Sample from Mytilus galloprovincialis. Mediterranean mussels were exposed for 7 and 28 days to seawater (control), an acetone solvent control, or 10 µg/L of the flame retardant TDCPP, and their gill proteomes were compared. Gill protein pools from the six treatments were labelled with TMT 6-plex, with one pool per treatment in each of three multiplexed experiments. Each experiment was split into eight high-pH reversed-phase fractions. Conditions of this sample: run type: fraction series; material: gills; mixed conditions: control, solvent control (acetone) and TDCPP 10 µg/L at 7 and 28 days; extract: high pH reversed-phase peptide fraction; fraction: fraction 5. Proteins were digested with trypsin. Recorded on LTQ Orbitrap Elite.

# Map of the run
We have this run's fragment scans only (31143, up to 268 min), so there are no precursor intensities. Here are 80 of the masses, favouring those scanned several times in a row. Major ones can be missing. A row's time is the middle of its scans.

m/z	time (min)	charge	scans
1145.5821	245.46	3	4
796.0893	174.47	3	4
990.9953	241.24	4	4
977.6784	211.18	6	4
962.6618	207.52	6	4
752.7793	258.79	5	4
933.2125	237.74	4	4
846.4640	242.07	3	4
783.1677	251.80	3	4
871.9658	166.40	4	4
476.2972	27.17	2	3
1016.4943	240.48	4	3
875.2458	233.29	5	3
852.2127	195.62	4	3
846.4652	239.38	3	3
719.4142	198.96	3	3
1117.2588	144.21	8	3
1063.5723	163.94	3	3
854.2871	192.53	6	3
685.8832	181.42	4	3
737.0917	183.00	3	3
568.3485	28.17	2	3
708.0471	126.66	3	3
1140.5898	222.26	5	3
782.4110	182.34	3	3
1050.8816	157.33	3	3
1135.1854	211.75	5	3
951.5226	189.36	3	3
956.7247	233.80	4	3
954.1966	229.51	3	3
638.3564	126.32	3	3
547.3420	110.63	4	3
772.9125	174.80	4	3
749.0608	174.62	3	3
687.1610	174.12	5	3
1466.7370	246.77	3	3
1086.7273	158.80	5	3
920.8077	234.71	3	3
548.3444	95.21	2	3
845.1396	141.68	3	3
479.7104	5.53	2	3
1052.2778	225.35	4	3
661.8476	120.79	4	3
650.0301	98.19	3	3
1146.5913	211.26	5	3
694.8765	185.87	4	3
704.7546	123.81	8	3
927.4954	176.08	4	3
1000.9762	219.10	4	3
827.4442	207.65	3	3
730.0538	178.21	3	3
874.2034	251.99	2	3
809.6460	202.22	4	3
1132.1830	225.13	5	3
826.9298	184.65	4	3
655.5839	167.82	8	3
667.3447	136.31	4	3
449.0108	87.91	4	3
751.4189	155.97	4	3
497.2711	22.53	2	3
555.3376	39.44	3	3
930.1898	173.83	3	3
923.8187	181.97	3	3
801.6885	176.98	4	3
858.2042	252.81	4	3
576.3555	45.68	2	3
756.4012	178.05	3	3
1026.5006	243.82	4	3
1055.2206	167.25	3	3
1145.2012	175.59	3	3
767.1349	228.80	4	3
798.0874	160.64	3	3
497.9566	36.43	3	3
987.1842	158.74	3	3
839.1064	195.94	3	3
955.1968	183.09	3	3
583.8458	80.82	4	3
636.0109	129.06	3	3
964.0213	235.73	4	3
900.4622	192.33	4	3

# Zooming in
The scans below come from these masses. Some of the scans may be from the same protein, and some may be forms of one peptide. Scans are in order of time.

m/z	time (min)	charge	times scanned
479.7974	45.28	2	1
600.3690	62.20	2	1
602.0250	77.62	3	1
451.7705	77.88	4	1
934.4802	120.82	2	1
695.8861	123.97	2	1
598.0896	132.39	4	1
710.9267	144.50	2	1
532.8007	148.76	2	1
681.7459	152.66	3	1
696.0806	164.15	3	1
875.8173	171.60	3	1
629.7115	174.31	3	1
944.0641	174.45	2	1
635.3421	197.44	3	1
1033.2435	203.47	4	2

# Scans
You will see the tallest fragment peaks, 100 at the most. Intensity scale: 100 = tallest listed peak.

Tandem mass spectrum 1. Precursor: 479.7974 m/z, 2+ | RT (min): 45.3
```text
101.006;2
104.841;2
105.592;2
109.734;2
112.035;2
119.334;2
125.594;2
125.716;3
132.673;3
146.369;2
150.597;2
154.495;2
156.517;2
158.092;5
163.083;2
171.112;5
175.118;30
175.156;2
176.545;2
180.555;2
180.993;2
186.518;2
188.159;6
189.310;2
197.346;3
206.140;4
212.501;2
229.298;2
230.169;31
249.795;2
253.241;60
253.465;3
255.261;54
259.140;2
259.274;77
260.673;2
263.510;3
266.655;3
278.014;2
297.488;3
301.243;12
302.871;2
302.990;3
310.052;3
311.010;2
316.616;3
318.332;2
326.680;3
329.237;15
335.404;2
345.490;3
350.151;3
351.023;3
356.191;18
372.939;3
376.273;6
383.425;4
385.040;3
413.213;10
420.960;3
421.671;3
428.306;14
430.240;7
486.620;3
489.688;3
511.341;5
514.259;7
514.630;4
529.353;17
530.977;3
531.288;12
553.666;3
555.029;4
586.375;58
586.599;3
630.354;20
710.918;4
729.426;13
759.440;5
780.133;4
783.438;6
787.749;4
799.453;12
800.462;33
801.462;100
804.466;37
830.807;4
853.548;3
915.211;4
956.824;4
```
Candidate: [TMT6plex]-VVTGPTR - strong, 95%
Assignments: 158.092 y1-17 | 175.118 y1 | 230.169 cleaved tag | 259.140 y2-17 | 301.243 a1 | 329.237 b1 | 356.191 y3-17 | 413.213 y4-17 | 428.306 b2 | 430.240 y4 | 511.341 b3-18 | 514.259 y5-17 | 529.353 b3 | 531.288 y5 | 586.375 b4 | 630.354 y6

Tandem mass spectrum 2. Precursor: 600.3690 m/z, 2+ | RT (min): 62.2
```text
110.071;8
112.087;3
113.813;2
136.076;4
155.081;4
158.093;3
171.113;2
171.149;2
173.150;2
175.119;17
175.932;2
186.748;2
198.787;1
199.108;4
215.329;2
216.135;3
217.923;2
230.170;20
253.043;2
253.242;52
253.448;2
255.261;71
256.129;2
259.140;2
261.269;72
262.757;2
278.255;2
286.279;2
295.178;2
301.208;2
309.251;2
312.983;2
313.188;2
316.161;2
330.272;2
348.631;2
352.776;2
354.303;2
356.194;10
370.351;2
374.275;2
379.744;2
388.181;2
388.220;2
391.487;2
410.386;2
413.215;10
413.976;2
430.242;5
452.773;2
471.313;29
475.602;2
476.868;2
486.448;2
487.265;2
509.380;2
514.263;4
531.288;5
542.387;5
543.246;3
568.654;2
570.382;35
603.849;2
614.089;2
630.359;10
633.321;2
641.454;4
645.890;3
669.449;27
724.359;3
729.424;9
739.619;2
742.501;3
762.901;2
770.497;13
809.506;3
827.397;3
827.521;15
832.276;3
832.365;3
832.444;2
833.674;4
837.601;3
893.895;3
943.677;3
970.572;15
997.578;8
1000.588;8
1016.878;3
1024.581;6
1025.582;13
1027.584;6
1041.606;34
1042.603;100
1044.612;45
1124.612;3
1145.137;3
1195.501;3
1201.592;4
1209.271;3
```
Relative to scan 1, the neutral mass is about 241.14 Da heavier. The peaks in common include scan 1's y1, y4, y5 and y6. Moved by the same mass: that scan's b1 to 570.382 (b3 here), b2 to 669.449 (b4 here), b3 to 770.497 (b5 here), b4 to 827.521 (b6 here).
Candidate: [Acetyl]-AK[TMT6plex]VVTGPTR - very strong, 99%
Assignments: 112.087 imm. R-17 | 158.093 y1-17 | 175.119 y1 | 230.170 cleaved tag | 256.129 internal TGP | 259.140 y2-17 | 356.194 y3-17 | 413.215 y4-17 | 430.242 y4 | 471.313 b2 | 514.263 y5-17 | 531.288 y5 | 542.387 a3 | 570.382 b3 | 630.359 y6 | 641.454 a4 | 669.449 b4 | 729.424 y7 | 742.501 a5 | 770.497 b5 | 809.506 b6-18 | 827.521 b6

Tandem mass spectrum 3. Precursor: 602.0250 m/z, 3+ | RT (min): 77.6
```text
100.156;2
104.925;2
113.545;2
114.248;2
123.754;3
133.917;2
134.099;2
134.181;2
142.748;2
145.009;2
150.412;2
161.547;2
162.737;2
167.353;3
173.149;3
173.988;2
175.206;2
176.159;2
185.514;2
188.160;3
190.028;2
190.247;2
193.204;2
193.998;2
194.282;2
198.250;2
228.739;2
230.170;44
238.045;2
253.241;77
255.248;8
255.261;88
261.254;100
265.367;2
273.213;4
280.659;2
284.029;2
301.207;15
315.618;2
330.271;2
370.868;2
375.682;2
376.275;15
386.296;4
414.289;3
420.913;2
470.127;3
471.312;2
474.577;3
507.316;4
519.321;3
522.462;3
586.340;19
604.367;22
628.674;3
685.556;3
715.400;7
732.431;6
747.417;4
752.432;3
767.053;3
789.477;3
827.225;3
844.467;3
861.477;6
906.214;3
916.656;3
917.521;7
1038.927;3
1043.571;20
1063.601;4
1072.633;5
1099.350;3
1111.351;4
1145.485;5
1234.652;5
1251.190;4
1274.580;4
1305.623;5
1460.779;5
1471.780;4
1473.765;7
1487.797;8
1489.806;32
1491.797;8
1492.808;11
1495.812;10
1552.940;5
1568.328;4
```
Candidate: [TMT6plex]-AIGDK[TMT6plex]EQPMK[TMT6plex] - very strong, 99%
Assignments: 230.170 cleaved tag | 273.213 a1 | 301.207 b1 | 376.275 y1 | 386.296 a2 | 414.289 b2 | 471.312 b3 | 507.316 y2 | 586.340 b4 | 604.367 y3 | 715.400 y4-17 | 732.431 y4 | 752.432 y9^2 | 861.477 y5 | 1072.633 b6

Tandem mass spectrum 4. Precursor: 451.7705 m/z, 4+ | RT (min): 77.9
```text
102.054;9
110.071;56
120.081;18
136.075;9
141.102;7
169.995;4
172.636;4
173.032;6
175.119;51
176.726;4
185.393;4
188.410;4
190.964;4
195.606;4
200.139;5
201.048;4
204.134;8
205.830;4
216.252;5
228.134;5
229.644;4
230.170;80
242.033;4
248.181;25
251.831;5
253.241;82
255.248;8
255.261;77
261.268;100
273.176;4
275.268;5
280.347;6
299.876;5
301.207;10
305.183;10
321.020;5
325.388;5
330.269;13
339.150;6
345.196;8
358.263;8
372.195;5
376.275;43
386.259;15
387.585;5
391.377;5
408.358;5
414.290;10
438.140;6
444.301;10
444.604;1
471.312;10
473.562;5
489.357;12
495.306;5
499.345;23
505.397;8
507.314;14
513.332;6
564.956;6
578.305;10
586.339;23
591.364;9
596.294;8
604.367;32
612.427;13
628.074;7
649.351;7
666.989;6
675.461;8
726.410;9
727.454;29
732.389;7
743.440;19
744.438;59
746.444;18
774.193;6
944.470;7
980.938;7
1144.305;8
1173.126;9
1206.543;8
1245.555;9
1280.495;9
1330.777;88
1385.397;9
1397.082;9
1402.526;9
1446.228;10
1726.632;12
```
The same neutral mass as scan 3, in a different charge state and at about the same time. Recurring here: that scan's b1, b2, b3, b4, y1, y2 and y3.
Candidate: [TMT6plex]-AIGDK[TMT6plex]EQPMK[TMT6plex] - strong, 90%
Assignments: 102.054 imm. E | 230.170 cleaved tag | 301.207 b1 | 358.263 y1-18 | 376.275 y1 | 414.290 b2 | 471.312 b3 | 507.314 y2 | 586.339 b4 | 604.367 y3

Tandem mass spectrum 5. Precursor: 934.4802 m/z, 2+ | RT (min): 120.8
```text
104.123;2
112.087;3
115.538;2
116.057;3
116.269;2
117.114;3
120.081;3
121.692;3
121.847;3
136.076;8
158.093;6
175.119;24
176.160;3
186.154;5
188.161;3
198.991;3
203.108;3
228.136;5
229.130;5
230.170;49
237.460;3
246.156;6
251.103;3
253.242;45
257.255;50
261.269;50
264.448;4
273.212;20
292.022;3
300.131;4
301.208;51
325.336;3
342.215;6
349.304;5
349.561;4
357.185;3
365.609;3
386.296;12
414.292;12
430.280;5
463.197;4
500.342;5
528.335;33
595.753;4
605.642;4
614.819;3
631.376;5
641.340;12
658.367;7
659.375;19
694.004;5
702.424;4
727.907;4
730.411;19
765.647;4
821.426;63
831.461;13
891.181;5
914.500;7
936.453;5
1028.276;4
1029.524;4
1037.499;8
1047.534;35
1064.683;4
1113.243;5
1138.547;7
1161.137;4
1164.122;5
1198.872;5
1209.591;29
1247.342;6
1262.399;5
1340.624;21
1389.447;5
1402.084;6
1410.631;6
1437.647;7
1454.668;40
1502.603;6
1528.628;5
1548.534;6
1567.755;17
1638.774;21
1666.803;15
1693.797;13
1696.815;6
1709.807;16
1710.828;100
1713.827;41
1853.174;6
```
Candidate: [TMT6plex]-AINMATTDYNNALAR - very strong, 99%
Assignments: 112.087 imm. R-17 | 136.076 imm. Y | 158.093 y1-17 | 175.119 y1 | 228.136 internal IN | 229.130 y2-17 | 230.170 cleaved tag | 246.156 y2 | 273.212 a1 | 300.131 internal NNA | 301.208 b1 | 342.215 y3-17 | 386.296 a2 | 414.292 b2 | 430.280 y4 | 463.197 internal YNNA | 500.342 a3 | 528.335 b3 | 631.376 a4 | 641.340 y6-17 | 658.367 y6 | 659.375 b4 | 730.411 b5 | 821.426 y7 | 831.461 b6 | 914.500 b7-18 | 936.453 y8 | 1029.524 b8-18 | 1037.499 y9 | 1047.534 b8 | 1138.547 y10 | 1209.591 y11 | 1340.624 y12 | 1437.647 y13-17 | 1454.668 y13 | 1567.755 y14

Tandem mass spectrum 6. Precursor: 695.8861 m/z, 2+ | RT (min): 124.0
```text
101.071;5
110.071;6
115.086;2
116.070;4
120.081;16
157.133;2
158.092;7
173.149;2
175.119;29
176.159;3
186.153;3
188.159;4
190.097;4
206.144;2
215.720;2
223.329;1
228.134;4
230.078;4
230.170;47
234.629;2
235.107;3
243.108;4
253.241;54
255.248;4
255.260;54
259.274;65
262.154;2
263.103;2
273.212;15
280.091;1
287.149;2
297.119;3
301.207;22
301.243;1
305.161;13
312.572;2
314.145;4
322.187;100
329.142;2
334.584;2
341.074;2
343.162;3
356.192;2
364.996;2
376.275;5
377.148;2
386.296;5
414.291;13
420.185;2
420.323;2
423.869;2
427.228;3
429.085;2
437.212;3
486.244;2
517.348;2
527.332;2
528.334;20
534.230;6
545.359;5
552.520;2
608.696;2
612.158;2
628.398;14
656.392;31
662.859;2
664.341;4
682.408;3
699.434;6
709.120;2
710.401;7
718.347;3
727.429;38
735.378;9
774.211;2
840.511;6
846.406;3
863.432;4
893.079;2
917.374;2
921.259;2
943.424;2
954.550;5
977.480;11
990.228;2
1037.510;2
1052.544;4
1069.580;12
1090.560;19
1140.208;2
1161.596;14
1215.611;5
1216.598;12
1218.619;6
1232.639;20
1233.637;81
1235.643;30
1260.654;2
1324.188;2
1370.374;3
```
Candidate: [TMT6plex]-ALNQALNDFR - very strong, 99%
Assignments: 101.071 imm. Q | 120.081 imm. F | 158.092 y1-17 | 175.119 y1 | 228.134 internal LN | 230.078 internal ND | 230.170 cleaved tag | 235.107 internal DF-28 | 243.108 internal NQ | 263.103 internal DF | 273.212 a1 | 301.207 b1 | 305.161 y2-17 | 314.145 internal NQA | 322.187 y2 | 343.162 internal LND | 356.192 internal LNQ | 377.148 internal NDF | 386.296 a2 | 414.291 b2 | 420.185 y3-17 | 427.228 internal LNQA | 437.212 y3 | 528.334 b3 | 534.230 y4-17 | 628.398 a4 | 656.392 b4 | 664.341 y5 | 699.434 a5 | 710.401 b5-17 | 718.347 y6-17 | 727.429 b5 | 735.378 y6 | 840.511 b6 | 846.406 y7-17 | 863.432 y7 | 954.550 b7 | 977.480 y8 | 1069.580 b8 | 1090.560 y9

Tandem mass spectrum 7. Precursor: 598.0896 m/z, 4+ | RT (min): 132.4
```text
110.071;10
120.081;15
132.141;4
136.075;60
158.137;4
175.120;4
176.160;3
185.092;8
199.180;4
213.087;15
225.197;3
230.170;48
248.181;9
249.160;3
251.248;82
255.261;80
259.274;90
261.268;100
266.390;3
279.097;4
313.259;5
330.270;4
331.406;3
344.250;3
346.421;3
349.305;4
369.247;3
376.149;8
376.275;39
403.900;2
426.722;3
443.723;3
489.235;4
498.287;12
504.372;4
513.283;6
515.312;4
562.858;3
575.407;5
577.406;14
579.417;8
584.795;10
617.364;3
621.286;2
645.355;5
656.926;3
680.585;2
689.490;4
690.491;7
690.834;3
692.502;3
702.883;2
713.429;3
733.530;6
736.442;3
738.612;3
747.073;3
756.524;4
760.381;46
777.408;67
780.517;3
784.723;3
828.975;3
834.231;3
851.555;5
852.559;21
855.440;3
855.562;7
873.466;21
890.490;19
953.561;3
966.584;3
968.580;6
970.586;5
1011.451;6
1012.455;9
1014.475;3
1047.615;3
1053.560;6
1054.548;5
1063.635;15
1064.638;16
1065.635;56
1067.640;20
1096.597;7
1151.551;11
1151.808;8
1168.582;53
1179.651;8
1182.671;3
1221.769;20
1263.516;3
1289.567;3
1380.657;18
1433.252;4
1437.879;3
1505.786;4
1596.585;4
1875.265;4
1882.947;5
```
Candidate: [TMT6plex]-REFDLYDPDYLK[TMT6plex]K[TMT6plex] - very strong, 99%
Assignments: 120.081 imm. F | 136.075 imm. Y | 230.170 cleaved tag | 376.149 internal YDP | 376.275 y1 | 489.235 internal LYDP | 498.287 b2-17 | 515.312 b2 | 562.858 y5^2 | 584.795 b7^2 | 645.355 b3-17 | 690.834 b9^2 | 733.530 y2 | 760.381 b4-17 | 777.408 b4 | 873.466 b5-17 | 890.490 b5 | 1053.560 b6 | 1151.551 b7-17 | 1168.582 b7 | 1221.769 y6 | 1380.657 b9

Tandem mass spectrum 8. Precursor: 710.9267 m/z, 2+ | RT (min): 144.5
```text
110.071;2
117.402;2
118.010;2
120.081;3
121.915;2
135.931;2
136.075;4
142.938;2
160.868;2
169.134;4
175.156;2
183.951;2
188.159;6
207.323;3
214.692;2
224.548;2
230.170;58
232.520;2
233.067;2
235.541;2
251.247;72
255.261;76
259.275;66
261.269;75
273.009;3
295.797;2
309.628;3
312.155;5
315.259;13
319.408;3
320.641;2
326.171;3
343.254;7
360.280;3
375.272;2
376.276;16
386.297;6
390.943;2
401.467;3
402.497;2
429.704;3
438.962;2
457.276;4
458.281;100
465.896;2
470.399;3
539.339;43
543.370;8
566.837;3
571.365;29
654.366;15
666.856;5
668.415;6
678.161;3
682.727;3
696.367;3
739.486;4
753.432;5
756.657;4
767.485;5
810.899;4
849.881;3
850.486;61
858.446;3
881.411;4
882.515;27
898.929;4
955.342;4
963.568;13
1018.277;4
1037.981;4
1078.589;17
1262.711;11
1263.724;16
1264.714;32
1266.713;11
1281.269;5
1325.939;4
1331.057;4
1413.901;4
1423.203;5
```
Candidate: [TMT6plex]-LDLPVDYK[TMT6plex] - very strong, 99%
Assignments: 136.075 imm. Y | 230.170 cleaved tag | 312.155 internal PVD | 315.259 a1 | 326.171 internal DLP | 343.254 b1 | 376.276 y1 | 458.281 b2 | 539.339 y2 | 543.370 a3 | 571.365 b3 | 654.366 y3 | 668.415 b4 | 739.486 a5 | 753.432 y4 | 767.485 b5 | 850.486 y5 | 882.515 b6 | 963.568 y6 | 1078.589 y7

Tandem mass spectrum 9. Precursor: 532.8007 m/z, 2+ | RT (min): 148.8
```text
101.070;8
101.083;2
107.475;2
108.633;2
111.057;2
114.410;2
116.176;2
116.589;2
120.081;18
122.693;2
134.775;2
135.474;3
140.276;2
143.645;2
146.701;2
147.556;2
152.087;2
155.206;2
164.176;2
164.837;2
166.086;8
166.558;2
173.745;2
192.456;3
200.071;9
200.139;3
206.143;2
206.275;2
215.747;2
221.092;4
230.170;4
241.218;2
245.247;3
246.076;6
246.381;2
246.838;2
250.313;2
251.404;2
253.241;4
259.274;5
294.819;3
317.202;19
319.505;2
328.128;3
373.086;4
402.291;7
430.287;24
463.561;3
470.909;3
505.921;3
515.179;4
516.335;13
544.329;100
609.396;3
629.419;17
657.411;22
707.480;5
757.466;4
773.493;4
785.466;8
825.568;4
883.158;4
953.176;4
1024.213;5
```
Candidate: [TMT6plex]-SINIQNF - strong, 95%
Assignments: 101.070 imm. Q | 120.081 imm. F | 166.086 y1 | 230.170 cleaved tag | 317.202 b1 | 402.291 a2 | 430.287 b2 | 516.335 a3 | 544.329 b3 | 629.419 a4 | 657.411 b4 | 785.466 b5

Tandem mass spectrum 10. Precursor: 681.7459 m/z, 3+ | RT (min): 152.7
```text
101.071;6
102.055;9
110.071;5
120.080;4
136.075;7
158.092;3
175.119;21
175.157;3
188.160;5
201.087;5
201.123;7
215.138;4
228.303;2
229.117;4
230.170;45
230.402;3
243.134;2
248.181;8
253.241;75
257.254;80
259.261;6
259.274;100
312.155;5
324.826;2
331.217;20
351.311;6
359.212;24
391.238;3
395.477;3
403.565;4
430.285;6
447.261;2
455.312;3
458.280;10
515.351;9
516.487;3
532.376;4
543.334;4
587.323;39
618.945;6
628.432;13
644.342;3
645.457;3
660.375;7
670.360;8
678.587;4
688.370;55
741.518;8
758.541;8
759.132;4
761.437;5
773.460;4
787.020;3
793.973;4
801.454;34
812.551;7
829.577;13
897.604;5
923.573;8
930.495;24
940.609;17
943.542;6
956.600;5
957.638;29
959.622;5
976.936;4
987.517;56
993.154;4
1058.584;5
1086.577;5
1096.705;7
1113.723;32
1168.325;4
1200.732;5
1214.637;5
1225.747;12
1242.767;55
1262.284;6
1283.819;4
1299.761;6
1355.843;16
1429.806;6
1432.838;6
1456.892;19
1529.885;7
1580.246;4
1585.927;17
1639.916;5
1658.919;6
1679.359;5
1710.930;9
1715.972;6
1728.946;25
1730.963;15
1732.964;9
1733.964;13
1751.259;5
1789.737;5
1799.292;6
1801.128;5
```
Candidate: [TMT6plex]-EVETIEGVQALLK[TMT6plex]R - very strong, 99%
Assignments: 101.071 imm. Q | 102.055 imm. E | 158.092 y1-17 | 175.119 y1 | 201.123 internal VE-28 | 215.138 internal TI | 229.117 internal VE | 230.170 cleaved tag | 243.134 internal IE | 331.217 a1 | 359.212 b1 | 430.285 a2 | 458.280 b2 | 515.351 y2-17 | 532.376 y2 | 587.323 b3 | 628.432 y3-17 | 645.457 y3 | 660.375 a4 | 670.360 b4-18 | 688.370 b4 | 741.518 y4-17 | 758.541 y4 | 773.460 a5 | 801.454 b5 | 812.551 y5-17 | 829.577 y5 | 930.495 b6 | 940.609 y6-17 | 957.638 y6 | 987.517 b7 | 1058.584 a8 | 1086.577 b8 | 1096.705 y8-17 | 1113.723 y8 | 1214.637 b9 | 1225.747 y9-17 | 1242.767 y9 | 1355.843 y10 | 1456.892 y11 | 1585.927 y12

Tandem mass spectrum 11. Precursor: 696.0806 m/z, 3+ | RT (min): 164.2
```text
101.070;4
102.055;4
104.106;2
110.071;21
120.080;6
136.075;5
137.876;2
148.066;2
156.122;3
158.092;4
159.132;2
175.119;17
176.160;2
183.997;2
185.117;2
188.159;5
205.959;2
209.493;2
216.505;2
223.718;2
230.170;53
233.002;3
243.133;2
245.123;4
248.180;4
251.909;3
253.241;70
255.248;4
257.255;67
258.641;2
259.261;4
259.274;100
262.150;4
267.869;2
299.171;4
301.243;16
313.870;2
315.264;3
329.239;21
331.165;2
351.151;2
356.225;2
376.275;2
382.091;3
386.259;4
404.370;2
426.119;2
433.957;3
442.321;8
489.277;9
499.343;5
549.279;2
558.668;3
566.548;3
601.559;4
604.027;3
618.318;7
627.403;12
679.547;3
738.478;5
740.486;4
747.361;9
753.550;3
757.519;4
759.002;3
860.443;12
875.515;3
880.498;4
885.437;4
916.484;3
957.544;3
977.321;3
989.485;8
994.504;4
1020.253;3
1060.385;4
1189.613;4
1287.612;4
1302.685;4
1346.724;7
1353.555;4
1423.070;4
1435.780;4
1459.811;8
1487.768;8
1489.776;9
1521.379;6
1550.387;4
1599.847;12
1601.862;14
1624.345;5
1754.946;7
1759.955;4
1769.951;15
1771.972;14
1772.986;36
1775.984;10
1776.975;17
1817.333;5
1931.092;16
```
Candidate: [TMT6plex]-VLGQIK[TMT6plex]EIEENISR - very strong, 99%
Assignments: 101.070 imm. Q | 102.055 imm. E | 158.092 y1-17 | 175.119 y1 | 230.170 cleaved tag | 245.123 y2-17 | 262.150 y2 | 301.243 a1 | 329.239 b1 | 442.321 b2 | 489.277 y4 | 499.343 b3 | 618.318 y5 | 627.403 b4 | 740.486 b5 | 747.361 y6 | 860.443 y7 | 989.485 y8 | 1459.811 y10

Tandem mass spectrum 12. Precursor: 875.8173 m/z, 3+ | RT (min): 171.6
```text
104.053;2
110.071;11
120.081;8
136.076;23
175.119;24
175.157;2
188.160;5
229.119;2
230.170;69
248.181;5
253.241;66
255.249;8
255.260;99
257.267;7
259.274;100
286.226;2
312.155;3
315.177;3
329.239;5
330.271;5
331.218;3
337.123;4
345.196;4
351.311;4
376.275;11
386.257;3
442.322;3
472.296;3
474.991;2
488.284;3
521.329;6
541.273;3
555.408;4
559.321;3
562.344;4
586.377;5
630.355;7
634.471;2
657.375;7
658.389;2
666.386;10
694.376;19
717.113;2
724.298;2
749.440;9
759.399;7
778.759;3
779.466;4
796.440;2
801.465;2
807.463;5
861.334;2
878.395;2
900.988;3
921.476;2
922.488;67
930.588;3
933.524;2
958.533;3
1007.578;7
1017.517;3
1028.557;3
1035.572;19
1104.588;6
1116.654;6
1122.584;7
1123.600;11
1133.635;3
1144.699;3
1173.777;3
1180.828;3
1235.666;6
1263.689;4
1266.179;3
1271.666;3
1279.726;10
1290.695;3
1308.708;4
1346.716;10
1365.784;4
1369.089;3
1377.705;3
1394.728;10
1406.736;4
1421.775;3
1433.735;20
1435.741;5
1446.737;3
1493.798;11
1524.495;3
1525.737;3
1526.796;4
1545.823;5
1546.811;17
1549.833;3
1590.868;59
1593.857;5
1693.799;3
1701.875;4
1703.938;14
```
Candidate: [Acetyl]-MYK[TMT6plex]LDLPVDYK[TMT6plex]EAAAIER - very strong, 99%
Assignments: 104.053 imm. M | 136.076 imm. Y | 175.119 y1 | 230.170 cleaved tag | 312.155 internal PVD | 337.123 b2 | 488.284 y4 | 559.321 y5 | 586.377 internal K[TMT6plex]LD | 630.355 y6 | 666.386 a3 | 694.376 b3 | 749.440 internal YK[TMT6plex]LD | 759.399 y7 | 779.466 a4 | 807.463 b4 | 900.988 y14-18^2 | 922.488 b5 | 1007.578 a6 | 1035.572 b6 | 1116.654 y8 | 1279.726 y9 | 1346.716 b9 | 1377.705 y10-17 | 1394.728 y10 | 1493.798 y11 | 1590.868 y12 | 1703.938 y13

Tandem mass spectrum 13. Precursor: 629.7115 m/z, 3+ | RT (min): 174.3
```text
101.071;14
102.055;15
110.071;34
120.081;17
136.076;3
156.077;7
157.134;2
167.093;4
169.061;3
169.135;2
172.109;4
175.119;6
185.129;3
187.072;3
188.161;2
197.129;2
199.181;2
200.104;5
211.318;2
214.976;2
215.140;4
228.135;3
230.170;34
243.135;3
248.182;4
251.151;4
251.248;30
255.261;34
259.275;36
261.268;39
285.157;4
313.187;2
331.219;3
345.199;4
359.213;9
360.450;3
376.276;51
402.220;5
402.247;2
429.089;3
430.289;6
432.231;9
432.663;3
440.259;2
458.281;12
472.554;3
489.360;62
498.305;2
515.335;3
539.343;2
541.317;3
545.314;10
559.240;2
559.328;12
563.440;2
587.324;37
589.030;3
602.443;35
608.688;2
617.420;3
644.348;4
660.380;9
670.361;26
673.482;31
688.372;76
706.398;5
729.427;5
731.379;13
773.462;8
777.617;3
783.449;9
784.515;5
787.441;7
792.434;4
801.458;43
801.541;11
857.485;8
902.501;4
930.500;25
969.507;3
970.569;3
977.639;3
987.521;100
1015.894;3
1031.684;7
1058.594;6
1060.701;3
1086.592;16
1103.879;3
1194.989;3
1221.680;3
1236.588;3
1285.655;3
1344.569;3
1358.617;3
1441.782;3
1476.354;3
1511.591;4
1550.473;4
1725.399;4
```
Relative to scan 10, this peptide measures about 156.10 Da lighter. Recurring here: scan 10's b1, b2, b3, b4, b5, b6, b7 and b8. Shifted by that mass: scan 10's y2 to 376.276 (y1 here), y3 to 489.360 (y2 here), y4 to 602.443 (y3 here), y5 to 673.482 (y4 here), y6 to 801.541 (y5 here).
Candidate: [TMT6plex]-EVETIEGVQALLK[TMT6plex] - very strong, 99%
Assignments: 101.071 imm. Q | 102.055 imm. E | 157.134 internal AL-28 | 169.061 internal EG-18 | 172.109 internal QA-28 | 185.129 internal AL | 187.072 internal EG | 197.129 internal TI-18 | 200.104 internal QA | 215.140 internal TI | 228.135 internal VQ | 230.170 cleaved tag | 243.135 internal IE | 285.157 internal GVQ | 313.187 internal QAL | 331.219 a1 | 359.213 b1 | 376.276 y1 | 430.289 a2 | 458.281 b2 | 489.360 y2 | 559.328 a3 | 587.324 b3 | 602.443 y3 | 660.380 a4 | 670.361 b4-18 | 673.482 y4 | 688.372 b4 | 773.462 a5 | 783.449 b5-18 | 784.515 y5-17 | 801.458 b5 | 801.541 y5 | 902.501 a6 | 930.500 b6 | 969.507 b7-18 | 987.521 b7 | 1058.594 a8 | 1086.592 b8

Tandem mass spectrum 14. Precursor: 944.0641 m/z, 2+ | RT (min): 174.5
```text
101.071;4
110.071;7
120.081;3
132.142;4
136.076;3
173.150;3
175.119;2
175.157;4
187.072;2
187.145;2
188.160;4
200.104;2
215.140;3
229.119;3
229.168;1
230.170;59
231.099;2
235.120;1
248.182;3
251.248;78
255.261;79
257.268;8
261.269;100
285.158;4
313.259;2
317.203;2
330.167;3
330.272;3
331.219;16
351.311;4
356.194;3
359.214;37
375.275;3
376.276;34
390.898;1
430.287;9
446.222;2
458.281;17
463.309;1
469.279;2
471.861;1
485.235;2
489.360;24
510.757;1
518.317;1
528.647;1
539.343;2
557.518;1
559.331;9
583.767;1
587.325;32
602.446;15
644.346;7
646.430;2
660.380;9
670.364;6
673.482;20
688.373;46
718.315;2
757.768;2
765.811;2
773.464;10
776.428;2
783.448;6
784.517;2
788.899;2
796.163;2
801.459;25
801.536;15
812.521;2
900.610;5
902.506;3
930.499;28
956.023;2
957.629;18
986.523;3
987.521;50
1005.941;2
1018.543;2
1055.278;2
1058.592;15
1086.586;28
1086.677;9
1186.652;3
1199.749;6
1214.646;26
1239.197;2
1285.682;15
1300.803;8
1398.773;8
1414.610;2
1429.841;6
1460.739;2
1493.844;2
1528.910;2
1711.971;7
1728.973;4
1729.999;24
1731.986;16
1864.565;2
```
Same neutral mass as scan 13, in a different charge state and at about the same time. Recurring here: scan 13's b6, b7, b8, y1, y2, y3, y4 and y5.
Candidate: [TMT6plex]-EVETIEGVQALLK[TMT6plex] - very strong, 99%
Assignments: 101.071 imm. Q | 187.072 internal EG | 187.145 internal TI-28 | 200.104 internal QA | 215.140 internal TI | 229.119 internal VE | 230.170 cleaved tag | 231.099 internal ET | 285.158 internal GVQ | 330.167 internal VET | 331.219 a1 | 356.194 internal GVQA | 359.214 b1 | 376.276 y1 | 430.287 a2 | 458.281 b2 | 489.360 y2 | 559.331 a3 | 587.325 b3 | 602.446 y3 | 660.380 a4 | 670.364 b4-18 | 673.482 y4 | 688.373 b4 | 773.464 a5 | 783.448 b5-18 | 784.517 y5-17 | 801.459 b5 | 801.536 y5 | 900.610 y6 | 902.506 a6 | 930.499 b6 | 957.629 y7 | 987.521 b7 | 1058.592 a8 | 1086.586 b8 | 1086.677 y8 | 1186.652 a9 | 1199.749 y9 | 1214.646 b9 | 1285.682 b10 | 1300.803 y10 | 1398.773 b11 | 1429.841 y11 | 1493.844 b12-18 | 1528.910 y12

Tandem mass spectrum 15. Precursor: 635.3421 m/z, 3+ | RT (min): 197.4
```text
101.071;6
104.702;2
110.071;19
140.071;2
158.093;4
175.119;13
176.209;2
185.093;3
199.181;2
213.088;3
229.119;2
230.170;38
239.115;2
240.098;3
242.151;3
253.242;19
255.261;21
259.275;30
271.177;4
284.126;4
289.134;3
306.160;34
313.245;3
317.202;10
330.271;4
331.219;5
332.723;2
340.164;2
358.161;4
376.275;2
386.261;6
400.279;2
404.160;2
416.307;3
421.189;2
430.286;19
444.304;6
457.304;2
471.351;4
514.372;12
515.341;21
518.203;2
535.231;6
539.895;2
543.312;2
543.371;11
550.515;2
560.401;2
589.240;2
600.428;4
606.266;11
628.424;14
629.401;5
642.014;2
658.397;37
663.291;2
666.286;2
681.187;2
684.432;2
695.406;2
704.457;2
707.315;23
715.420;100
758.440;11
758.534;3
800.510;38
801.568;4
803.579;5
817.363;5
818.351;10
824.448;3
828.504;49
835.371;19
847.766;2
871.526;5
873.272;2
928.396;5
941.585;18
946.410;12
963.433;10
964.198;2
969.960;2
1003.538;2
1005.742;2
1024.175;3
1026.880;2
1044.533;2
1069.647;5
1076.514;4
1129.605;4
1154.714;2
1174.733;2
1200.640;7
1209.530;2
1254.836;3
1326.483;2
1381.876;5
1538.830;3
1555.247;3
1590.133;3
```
Candidate: [TMT6plex]-SLIDGILQQTANDMR - very strong, 99%
Assignments: 101.071 imm. Q | 158.093 y1-17 | 175.119 y1 | 229.119 internal ID | 230.170 cleaved tag | 242.151 internal LQ | 289.134 y2-17 | 306.160 y2 | 317.202 b1 | 404.160 y3-17 | 421.189 y3 | 430.286 b2 | 518.203 y4-17 | 535.231 y4 | 543.371 b3 | 589.240 y5-17 | 606.266 y5 | 658.397 b4 | 707.315 y6 | 715.420 b5 | 800.510 a6 | 817.363 y7-18 | 818.351 y7-17 | 828.504 b6 | 835.371 y7 | 941.585 b7 | 946.410 y8-17 | 963.433 y8 | 1069.647 b8 | 1076.514 y9

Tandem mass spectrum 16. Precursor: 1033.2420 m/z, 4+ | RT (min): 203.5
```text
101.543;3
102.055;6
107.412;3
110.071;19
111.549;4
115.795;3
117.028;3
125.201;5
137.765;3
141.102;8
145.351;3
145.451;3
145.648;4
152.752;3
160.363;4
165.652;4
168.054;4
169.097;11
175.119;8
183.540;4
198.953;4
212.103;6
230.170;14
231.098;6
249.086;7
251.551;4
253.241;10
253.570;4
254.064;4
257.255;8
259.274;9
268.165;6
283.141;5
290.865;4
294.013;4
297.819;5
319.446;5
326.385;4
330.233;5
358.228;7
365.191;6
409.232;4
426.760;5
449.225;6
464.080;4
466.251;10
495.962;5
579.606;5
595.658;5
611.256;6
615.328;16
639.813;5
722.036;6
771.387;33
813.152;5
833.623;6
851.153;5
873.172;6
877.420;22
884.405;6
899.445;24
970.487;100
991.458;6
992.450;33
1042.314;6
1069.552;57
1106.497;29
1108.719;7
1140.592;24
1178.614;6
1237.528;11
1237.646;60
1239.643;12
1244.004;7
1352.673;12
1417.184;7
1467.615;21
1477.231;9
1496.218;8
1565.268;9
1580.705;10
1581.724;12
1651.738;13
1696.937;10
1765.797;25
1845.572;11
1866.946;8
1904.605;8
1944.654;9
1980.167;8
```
Candidate: [TMT6plex]-QQEFDDNMTEIANHIFGDTLTENPAVAQSAFGPHR - very strong, 99%
Assignments: 102.055 imm. E | 110.071 imm. H | 141.102 internal PA-28 | 169.097 internal PA | 175.119 y1 | 212.103 internal NP | 230.170 cleaved tag | 231.098 internal TE | 268.165 internal PAV | 283.141 internal NPA | 330.233 a1 | 358.228 b1 | 365.191 internal NHI | 409.232 y3 | 449.225 y4-17 | 466.251 y4 | 615.328 b3 | 771.387 y7 | 877.420 b5 | 899.445 y8 | 970.487 y9 | 992.450 b6 | 1069.552 y10 | 1106.497 b7 | 1140.592 y11 | 1237.528 b8 | 1237.646 y12 | 1467.615 b10 | 1580.705 b11 | 1651.738 b12 | 1765.797 b13

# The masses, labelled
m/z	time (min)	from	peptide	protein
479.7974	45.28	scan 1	[TMT6plex]-VVTGPTR	Tektin (A0A8B6GPN2)
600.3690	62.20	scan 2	[Acetyl]-AK[TMT6plex]VVTGPTR	Tektin (A0A8B6GPN2)
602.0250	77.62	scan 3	[TMT6plex]-AIGDK[TMT6plex]EQPMK[TMT6plex]	Tektin (A0A8B6GPN2)
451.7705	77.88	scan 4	[TMT6plex]-AIGDK[TMT6plex]EQPMK[TMT6plex]	Tektin (A0A8B6GPN2)
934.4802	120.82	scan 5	[TMT6plex]-AINMATTDYNNALAR	RIB43A-like with coiled-coils protein 2 (A0A8B6FBZ7)
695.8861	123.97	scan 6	[TMT6plex]-ALNQALNDFR	RIB43A-like with coiled-coils protein 2 (A0A8B6FBZ7)
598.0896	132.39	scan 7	[TMT6plex]-REFDLYDPDYLK[TMT6plex]K[TMT6plex]	RIB43A-like with coiled-coils protein 2 (A0A8B6FBZ7)
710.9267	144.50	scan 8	[TMT6plex]-LDLPVDYK[TMT6plex]	RIB43A-like with coiled-coils protein 2 (A0A8B6FBZ7)
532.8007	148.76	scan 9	[TMT6plex]-SINIQNF	Tektin (A0A8B6GPN2)
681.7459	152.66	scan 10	[TMT6plex]-EVETIEGVQALLK[TMT6plex]R	Tektin (A0A8B6GPN2)
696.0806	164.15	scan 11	[TMT6plex]-VLGQIK[TMT6plex]EIEENISR	Tektin (A0A8B6GPN2)
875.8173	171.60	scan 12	[Acetyl]-MYK[TMT6plex]LDLPVDYK[TMT6plex]EAAAIER	RIB43A-like with coiled-coils protein 2 (A0A8B6FBZ7)
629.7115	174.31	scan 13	[TMT6plex]-EVETIEGVQALLK[TMT6plex]	Tektin (A0A8B6GPN2)
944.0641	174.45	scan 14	[TMT6plex]-EVETIEGVQALLK[TMT6plex]	Tektin (A0A8B6GPN2)
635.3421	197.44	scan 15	[TMT6plex]-SLIDGILQQTANDMR	Tektin (A0A8B6GPN2)
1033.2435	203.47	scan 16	[TMT6plex]-QQEFDDNMTEIANHIFGDTLTENPAVAQSAFGPHR	RIB43A-like with coiled-coils protein 2 (A0A8B6FBZ7)

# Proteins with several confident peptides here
- Scans 1, 2, 3, 4, 9, 10, 11, 13, 14 and 15: 8 peptides of Tektin (MGAL_10B025588, A0A8B6GPN2). These scans cover residues 2-10, 139-152, 240-254, 285-298, 302-311 and 396-402 of its 402 residues.
- Scans 5, 6, 7, 8, 12 and 16: 6 peptides of RIB43A-like with coiled-coils protein 2 (MGAL_10B031858, A0A8B6FBZ7). These scans cover residues 1-18, 90-99, 109-121, 209-223 and 234-268 of its 379 residues.